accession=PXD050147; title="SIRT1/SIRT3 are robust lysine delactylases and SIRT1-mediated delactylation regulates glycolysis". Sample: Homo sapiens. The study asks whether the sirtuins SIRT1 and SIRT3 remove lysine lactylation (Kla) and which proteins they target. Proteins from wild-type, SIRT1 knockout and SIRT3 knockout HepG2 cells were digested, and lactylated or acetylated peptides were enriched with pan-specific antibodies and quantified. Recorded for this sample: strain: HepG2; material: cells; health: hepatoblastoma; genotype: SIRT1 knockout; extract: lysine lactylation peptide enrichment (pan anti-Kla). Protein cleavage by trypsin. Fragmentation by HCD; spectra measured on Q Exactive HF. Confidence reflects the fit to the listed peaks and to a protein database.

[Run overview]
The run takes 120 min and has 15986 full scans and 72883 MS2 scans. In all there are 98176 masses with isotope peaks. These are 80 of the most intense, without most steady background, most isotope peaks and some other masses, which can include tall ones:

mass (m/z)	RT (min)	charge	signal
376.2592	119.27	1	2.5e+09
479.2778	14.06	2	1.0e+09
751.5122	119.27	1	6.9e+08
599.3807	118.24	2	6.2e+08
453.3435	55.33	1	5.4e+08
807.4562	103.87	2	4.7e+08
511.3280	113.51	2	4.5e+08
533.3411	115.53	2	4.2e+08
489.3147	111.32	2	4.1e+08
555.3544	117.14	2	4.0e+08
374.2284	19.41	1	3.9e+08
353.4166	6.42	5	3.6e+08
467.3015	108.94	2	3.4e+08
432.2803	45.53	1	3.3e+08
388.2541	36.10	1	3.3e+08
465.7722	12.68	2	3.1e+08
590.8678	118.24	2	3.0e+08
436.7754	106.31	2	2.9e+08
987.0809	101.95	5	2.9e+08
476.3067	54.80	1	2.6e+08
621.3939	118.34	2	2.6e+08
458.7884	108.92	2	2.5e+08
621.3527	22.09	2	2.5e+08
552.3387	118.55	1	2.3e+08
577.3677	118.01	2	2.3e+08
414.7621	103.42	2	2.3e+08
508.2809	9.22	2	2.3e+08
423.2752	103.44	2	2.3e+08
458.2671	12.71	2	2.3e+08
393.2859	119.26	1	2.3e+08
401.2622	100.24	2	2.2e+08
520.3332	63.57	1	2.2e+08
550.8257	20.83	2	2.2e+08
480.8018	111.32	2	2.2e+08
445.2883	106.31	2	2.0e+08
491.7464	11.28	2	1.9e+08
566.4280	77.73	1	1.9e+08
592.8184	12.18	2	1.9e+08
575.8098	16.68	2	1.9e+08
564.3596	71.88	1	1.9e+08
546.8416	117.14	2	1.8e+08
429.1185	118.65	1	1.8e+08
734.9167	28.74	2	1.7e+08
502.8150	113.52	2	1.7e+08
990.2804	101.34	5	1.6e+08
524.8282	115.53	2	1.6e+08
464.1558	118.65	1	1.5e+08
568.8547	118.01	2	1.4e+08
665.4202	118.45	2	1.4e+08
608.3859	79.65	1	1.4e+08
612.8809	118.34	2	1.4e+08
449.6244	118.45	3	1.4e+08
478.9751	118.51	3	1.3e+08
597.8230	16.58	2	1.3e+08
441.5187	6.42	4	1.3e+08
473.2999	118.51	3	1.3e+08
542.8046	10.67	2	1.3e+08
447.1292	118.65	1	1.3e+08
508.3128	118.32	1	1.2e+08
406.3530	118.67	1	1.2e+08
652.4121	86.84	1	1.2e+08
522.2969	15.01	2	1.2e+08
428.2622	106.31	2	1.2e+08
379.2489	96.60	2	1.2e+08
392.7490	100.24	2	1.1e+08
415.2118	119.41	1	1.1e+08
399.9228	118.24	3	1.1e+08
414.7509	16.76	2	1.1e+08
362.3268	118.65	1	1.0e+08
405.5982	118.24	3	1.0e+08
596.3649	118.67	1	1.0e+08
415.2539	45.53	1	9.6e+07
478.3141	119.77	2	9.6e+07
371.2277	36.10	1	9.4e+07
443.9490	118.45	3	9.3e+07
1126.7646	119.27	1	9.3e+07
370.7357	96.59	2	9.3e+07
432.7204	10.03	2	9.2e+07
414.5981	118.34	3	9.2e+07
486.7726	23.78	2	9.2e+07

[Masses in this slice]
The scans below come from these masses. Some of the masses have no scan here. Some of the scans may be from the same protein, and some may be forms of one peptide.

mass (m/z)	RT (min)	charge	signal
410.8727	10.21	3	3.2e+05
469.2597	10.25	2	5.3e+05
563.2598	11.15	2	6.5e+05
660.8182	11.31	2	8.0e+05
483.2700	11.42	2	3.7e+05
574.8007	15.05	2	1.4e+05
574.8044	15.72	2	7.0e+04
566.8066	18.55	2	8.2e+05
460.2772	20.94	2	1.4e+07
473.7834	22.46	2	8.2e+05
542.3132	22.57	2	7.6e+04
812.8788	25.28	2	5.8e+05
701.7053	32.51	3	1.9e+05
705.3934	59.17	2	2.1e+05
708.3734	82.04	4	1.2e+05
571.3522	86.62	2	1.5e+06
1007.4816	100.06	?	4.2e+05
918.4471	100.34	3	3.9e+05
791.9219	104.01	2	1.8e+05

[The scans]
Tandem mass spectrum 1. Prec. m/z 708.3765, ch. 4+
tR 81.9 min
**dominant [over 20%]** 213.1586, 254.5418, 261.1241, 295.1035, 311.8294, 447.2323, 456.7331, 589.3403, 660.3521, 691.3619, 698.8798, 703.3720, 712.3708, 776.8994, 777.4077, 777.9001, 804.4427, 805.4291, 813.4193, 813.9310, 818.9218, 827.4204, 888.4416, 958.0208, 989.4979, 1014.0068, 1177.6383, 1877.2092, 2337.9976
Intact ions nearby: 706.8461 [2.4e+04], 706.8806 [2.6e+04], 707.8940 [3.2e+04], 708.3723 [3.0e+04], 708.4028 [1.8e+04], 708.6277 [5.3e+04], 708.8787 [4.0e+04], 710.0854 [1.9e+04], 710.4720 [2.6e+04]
Labelled peaks:
ion	m/z
y5	691.36
y6 +L	804.44
y9 +PYL	1177.64
b13^2	712.37
b14^2 +E	776.90
b15^2 +T	827.42
b18^2 +PYL	1014.01
b12-NH3^2	660.35
b13-H2O^2	703.37
b15-NH3^2	818.92
b14^2 iso1	777.41
Likeliest peptide: RPRPPVLSVC[Carbamidomethyl]SSSETPYLLK[Lactyl]ETNK
Estimated confidence: less likely

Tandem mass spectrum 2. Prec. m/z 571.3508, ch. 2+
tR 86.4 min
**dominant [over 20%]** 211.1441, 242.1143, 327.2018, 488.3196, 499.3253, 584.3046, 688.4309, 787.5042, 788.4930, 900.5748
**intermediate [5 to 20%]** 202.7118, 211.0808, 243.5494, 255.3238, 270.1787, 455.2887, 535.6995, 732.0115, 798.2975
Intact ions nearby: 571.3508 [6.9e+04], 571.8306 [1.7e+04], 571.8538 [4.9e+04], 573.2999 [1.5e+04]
Labelled peaks:
ion	m/z
y4	488.32
y5 +K[Lactyl]	688.43
y6 +V	787.50
y7 +L	900.57
y8^2 +P	499.33
b3 +SGP	242.11
int PL	211.14
Likeliest peptide: SGPLVK[Lactyl]SLLR
Estimated confidence: highly likely

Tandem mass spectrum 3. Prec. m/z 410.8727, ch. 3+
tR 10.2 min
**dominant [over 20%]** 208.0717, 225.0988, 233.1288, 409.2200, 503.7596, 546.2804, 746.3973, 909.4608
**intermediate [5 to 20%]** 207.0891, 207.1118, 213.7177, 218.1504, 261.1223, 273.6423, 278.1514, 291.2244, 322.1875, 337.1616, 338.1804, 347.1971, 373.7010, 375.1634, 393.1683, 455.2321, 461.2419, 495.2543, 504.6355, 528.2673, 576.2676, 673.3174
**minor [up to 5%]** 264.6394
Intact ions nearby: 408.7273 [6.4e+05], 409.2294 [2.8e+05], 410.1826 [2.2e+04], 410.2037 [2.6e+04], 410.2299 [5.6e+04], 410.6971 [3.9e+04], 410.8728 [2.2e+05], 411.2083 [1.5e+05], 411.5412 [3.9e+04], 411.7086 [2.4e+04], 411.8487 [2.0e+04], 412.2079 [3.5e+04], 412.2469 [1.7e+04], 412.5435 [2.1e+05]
Labelled peaks:
ion	m/z
y2 +FR	322.19
y3 +S	409.22
y4 +H	546.28
y4^2	273.64
y5 +K[Lactyl]	746.40
y5^2	373.70
y6 +Y	909.46
y6^2	455.23
y7^2 +P	503.76
b2 +SH	225.10
y4-H2O	528.27
y4-H2O^2	264.64
b2-H2O	207.09
int PY-CO	233.13
int PY	261.12
int K[Lactyl]H	338.18
int PYK[Lactyl]	461.24
Likeliest peptide: SHPYK[Lactyl]HSFR
Estimated confidence: highly likely

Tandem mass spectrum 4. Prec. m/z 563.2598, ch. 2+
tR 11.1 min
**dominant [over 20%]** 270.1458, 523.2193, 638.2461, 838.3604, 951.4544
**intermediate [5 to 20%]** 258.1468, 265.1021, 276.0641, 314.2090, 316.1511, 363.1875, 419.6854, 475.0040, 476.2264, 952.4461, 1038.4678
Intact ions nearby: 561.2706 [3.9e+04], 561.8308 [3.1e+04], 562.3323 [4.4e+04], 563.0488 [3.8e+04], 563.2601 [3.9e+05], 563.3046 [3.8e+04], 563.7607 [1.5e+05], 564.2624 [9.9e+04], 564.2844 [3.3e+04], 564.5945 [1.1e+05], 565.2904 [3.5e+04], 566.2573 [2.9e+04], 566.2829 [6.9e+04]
Labelled peaks:
ion	m/z
y3 +SEK	363.19
y4 +C[Carbamidomethyl]	523.22
y5 +D	638.25
y6 +K[Lactyl]	838.36
y6^2	419.69
y7 +L	951.45
y7^2	476.23
y8 +S	1038.47
y2-H2O	258.15
b3-H2O	270.15
int DC[Carbamidomethyl]	276.06
int LK[Lactyl]	314.21
int K[Lactyl]D	316.15
Likeliest peptide: SSLK[Lactyl]DC[Carbamidomethyl]SEK
Estimated confidence: highly likely

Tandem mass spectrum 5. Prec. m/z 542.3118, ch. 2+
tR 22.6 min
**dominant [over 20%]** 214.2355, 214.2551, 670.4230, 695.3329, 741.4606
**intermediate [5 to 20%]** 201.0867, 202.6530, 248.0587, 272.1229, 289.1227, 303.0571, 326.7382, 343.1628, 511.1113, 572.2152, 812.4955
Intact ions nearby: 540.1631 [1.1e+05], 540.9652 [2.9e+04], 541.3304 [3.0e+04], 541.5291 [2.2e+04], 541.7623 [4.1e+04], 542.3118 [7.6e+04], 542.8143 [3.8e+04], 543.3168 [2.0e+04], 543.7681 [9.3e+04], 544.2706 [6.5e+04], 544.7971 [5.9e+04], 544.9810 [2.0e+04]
Labelled peaks:
ion	m/z
y5	670.42
y6 +A	741.46
y7 +A	812.50
b3 +AAE	272.12
b4 +A	343.16
int AE	201.09
Likeliest peptide: AAEAAPVVK[Lactyl]R
Estimated confidence: about even

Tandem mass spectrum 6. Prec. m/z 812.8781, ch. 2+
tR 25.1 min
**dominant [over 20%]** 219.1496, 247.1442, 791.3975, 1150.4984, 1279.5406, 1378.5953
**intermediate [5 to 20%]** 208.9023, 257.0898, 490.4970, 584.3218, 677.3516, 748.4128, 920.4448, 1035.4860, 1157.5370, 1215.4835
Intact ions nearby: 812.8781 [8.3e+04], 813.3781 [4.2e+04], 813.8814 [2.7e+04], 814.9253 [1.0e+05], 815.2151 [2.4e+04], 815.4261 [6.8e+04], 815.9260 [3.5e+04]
Labelled peaks:
ion	m/z
y5	677.35
y6 +N	791.40
y7 +E	920.44
y8 +D	1035.49
y9 +D	1150.50
y10 +E	1279.54
y11 +V	1378.60
b2 +VF	247.14
a2	219.15
Likeliest peptide: VFVEDDENSSQK[Lactyl]R
Estimated confidence: highly likely

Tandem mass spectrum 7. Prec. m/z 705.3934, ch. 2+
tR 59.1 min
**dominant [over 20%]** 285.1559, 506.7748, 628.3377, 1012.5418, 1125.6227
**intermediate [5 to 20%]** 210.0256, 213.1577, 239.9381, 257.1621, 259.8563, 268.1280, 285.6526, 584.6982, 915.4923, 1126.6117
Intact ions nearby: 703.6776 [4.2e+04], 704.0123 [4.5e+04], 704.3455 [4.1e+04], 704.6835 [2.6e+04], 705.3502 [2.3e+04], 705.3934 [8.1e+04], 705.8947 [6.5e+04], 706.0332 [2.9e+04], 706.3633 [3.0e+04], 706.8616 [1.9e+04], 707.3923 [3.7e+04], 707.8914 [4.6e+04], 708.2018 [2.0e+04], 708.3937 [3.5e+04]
Labelled peaks:
ion	m/z
y5	628.34
y7 +SK[Lactyl]	915.49
y8 +P	1012.54
y8^2	506.77
y9 +L	1125.62
b3 +NAV	285.16
b3-NH3	268.13
a3	257.16
int VL	213.16
Likeliest peptide: NAVLPSK[Lactyl]PLQDR
Estimated confidence: about even

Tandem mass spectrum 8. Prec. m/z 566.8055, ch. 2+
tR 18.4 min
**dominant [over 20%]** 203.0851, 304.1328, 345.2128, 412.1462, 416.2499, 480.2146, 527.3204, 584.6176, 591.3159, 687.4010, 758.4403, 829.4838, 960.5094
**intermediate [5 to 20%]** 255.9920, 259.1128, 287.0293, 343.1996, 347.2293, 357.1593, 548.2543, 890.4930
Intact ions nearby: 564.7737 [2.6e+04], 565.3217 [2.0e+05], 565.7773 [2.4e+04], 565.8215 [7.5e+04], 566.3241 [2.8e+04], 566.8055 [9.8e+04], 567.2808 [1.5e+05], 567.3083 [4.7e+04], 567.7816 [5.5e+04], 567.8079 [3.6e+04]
Labelled peaks:
ion	m/z
y3 +PTK	345.21
y4 +A	416.25
y6 +AK[Lactyl]	687.40
y7 +A	758.44
y8 +A	829.48
y9 +M	960.51
b3 +TAM	304.13
b4-H2O	357.16
int AM	203.09
int AAK[Lactyl]	343.20
Likeliest peptide: TAMAAAK[Lactyl]APTK
Estimated confidence: more likely than not

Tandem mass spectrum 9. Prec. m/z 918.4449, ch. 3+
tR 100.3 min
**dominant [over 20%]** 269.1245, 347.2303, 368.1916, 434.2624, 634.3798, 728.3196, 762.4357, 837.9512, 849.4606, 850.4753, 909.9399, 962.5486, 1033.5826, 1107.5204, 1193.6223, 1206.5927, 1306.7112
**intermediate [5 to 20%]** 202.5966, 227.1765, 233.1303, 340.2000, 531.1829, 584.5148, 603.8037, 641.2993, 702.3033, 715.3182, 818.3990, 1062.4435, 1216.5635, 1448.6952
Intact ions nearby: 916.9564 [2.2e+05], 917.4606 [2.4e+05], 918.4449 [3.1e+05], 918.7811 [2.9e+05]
Labelled peaks:
ion	m/z
y3 +SLK	347.23
y4 +S	434.26
y5 +K[Lactyl]	634.38
y6 +Q	762.44
y7 +S	849.46
y8 +L	962.55
y9 +A	1033.58
y10 +C[Carbamidomethyl]	1193.62
y11 +L	1306.71
b8-H2O	702.30
b12-H2O	1062.44
int PGN	269.12
int PGNV	368.19
Likeliest peptide: SSQGSSSVSSDAPGNVLC[Carbamidomethyl]ALSQK[Lactyl]SSLK
Estimated confidence: about even

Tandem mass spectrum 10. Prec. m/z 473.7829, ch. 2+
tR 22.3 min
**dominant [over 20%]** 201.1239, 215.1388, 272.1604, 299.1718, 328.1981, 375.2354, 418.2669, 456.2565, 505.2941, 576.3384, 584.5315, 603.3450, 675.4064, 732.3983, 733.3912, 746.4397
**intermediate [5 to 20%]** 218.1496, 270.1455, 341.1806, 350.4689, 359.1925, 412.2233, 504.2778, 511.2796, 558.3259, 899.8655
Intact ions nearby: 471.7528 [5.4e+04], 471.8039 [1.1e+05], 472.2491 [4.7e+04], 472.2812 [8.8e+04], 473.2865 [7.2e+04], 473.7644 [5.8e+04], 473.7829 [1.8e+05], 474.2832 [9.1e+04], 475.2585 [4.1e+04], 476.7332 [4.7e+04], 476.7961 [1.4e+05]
Labelled peaks:
ion	m/z
y2 +AK	218.15
y3 +K[Lactyl]	418.27
y4 +S	505.29
y5 +A	576.34
y6 +V	675.41
y7 +A	746.44
b2 +SL	201.12
b3 +A	272.16
y5-H2O	558.33
b6-H2O	511.28
int ASK[Lactyl]-H2O	341.18
int ASK[Lactyl]	359.19
Likeliest peptide: SLAVASK[Lactyl]AK
Estimated confidence: highly likely

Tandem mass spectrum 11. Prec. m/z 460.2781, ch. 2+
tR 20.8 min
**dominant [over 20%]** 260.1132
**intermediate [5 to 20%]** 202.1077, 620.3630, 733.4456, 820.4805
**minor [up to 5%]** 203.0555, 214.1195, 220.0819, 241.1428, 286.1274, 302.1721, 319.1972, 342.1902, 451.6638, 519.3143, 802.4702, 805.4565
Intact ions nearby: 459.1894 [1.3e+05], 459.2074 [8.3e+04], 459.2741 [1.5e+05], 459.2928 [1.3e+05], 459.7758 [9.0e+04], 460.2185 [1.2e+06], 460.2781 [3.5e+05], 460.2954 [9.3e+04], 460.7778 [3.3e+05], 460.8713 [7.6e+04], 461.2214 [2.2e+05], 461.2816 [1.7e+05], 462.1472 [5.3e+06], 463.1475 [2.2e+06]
Labelled peaks:
ion	m/z
y3 +TAK	319.20
y4 +K[Lactyl]	519.31
y5 +T	620.36
y6 +L	733.45
y7 +S	820.48
y3-NH3	302.17
y7-H2O	802.47
Likeliest peptide: VSLTK[Lactyl]TAK
Estimated confidence: more likely than not

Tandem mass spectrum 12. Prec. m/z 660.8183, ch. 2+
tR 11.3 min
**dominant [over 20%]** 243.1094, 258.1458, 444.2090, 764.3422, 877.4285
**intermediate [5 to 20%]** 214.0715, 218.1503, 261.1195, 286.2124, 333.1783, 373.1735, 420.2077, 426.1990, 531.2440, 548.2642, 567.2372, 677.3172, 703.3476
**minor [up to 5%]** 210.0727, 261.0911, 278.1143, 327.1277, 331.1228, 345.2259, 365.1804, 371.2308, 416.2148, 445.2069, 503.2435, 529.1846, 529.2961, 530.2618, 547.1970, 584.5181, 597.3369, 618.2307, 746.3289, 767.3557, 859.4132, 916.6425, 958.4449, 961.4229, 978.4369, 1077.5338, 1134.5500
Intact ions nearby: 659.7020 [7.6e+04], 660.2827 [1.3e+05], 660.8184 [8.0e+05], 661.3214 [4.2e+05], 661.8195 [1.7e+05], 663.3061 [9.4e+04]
Labelled peaks:
ion	m/z
y2 +AK	218.15
y3 +D	333.18
y4 +S	420.21
y5 +Q	548.26
y6 +E	677.32
y7 +S	764.34
y8 +I	877.43
y9 +K[Lactyl]	1077.53
y10 +G	1134.55
b4	444.21
y5-H2O	530.26
y5-NH3	531.24
y7-H2O	746.33
y8-H2O	859.41
b4-H2O	426.20
a4	416.21
int GK[Lactyl]	258.15
int QSD	331.12
int GK[Lactyl]I	371.23
int DGK[Lactyl]	373.17
Likeliest peptide: ADGK[Lactyl]ISEQSDAK
Estimated confidence: more likely than not

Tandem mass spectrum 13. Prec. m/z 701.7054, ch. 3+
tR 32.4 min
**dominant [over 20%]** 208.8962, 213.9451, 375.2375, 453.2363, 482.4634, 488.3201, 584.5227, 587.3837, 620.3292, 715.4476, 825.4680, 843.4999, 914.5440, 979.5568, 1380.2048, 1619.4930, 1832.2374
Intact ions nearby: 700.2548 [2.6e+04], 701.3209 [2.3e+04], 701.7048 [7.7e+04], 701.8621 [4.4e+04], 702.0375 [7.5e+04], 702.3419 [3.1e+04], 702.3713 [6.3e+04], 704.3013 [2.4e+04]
Labelled peaks:
ion	m/z
y2 +K[Lactyl]R	375.24
y3 +I	488.32
y4 +V	587.38
y5 +Q	715.45
y6 +Q	843.50
y7 +A	914.54
Likeliest peptide: GKPGFQGQSSSQAQQVIK[Lactyl]R
Estimated confidence: about even

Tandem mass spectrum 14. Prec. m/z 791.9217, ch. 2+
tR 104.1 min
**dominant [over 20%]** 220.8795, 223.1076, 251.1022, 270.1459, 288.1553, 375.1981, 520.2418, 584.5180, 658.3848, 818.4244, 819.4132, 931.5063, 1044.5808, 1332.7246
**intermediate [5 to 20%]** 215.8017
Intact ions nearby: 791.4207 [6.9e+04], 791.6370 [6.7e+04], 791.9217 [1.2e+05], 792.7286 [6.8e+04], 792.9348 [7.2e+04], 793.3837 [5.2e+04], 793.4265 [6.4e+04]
Labelled peaks:
ion	m/z
y3 +AER	375.20
y6 +GLL	658.38
y7 +C[Carbamidomethyl]	818.42
y8 +L	931.51
y9 +L	1044.58
b2 +SY	251.10
b4-H2O	520.24
a2	223.11
int SK[Lactyl]-H2O	270.15
int SK[Lactyl]	288.16
Likeliest peptide: SYSK[Lactyl]LLC[Carbamidomethyl]GLLAER isolated at M+1
Estimated confidence: highly likely

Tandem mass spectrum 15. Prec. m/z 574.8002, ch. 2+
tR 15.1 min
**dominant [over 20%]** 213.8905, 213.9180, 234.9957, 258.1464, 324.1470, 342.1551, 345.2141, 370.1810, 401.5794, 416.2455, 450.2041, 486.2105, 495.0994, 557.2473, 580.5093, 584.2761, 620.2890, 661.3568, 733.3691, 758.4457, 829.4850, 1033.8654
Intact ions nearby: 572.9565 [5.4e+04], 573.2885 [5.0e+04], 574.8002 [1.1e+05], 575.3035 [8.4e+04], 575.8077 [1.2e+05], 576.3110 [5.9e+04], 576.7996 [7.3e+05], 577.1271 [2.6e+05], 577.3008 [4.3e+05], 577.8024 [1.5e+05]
Labelled peaks:
ion	m/z
y3 +PTK	345.21
y4 +A	416.25
y7 +AAK[Lactyl]	758.45
y8 +A	829.49
b7	733.37
Likeliest peptide: TAM[Oxidation]AAAK[Lactyl]APTK
Estimated confidence: about even

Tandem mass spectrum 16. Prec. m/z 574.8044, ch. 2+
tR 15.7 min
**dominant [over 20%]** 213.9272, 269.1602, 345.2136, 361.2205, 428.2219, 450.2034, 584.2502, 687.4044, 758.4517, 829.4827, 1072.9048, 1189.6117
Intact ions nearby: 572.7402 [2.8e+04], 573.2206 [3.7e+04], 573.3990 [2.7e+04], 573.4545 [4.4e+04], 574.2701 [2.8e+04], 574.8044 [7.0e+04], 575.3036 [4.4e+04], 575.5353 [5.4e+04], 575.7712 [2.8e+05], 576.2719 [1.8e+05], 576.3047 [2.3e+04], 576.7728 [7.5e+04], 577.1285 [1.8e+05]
Labelled peaks:
ion	m/z
y3 +PTK	345.21
y6 +AK[Lactyl]A	687.40
y7 +A	758.45
y8 +A	829.48
Likeliest peptide: TAM[Oxidation]AAAK[Lactyl]APTK
Estimated confidence: about even

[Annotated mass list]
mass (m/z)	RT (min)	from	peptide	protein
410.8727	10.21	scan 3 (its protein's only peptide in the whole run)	SHPYK[Lactyl]HSFR	POLR1D (rests on one peptide)
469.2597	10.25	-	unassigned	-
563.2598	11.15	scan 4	SSLK[Lactyl]DC[Carbamidomethyl]SEK	ZBTB21
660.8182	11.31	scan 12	ADGK[Lactyl]ISEQSDAK (uncertain)	ATP5F1A, if the peptide is right
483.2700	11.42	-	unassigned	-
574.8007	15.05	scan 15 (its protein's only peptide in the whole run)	TAM[Oxidation]AAAK[Lactyl]APTK (only a guess)	RPL24, if the peptide is right (rests on one peptide)
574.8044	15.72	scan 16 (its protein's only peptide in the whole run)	TAM[Oxidation]AAAK[Lactyl]APTK (only a guess)	RPL24, if the peptide is right (rests on one peptide)
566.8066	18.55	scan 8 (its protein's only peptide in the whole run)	TAMAAAK[Lactyl]APTK (uncertain)	RPL24, if the peptide is right (rests on one peptide)
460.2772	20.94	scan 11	VSLTK[Lactyl]TAK (uncertain)	MRTO4, if the peptide is right
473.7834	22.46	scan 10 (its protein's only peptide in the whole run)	SLAVASK[Lactyl]AK	ARHGEF16 (rests on one peptide)
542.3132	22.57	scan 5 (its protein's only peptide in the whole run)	AAEAAPVVK[Lactyl]R (only a guess)	AHRR, if the peptide is right (rests on one peptide)
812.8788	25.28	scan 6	VFVEDDENSSQK[Lactyl]R	ZBTB21
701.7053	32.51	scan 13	GKPGFQGQSSSQAQQVIK[Lactyl]R (only a guess)	ZBTB21, if the peptide is right
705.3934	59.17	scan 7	NAVLPSK[Lactyl]PLQDR (only a guess)	ZBTB21, if the peptide is right
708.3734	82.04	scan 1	RPRPPVLSVC[Carbamidomethyl]SSSETPYLLK[Lactyl]ETNK (only a guess)	ZBTB21, if the peptide is right
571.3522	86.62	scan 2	SGPLVK[Lactyl]SLLR	ZBTB21
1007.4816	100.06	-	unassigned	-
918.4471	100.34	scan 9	SSQGSSSVSSDAPGNVLC[Carbamidomethyl]ALSQK[Lactyl]SSLK (only a guess)	ZBTB21, if the peptide is right
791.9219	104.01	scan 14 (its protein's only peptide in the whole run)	SYSK[Lactyl]LLC[Carbamidomethyl]GLLAER isolated at M+1	MIF (rests on one peptide)

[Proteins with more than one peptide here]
- Scans 2, 4 and 6: 3 peptides of Zinc finger and BTB domain-containing protein 21 (ZBTB21, Q9ULJ3). These scans cover residues 135-147, 332-341 and 384-392 of its 1066 residues. Scans 1, 7, 9 and 13 may belong here too.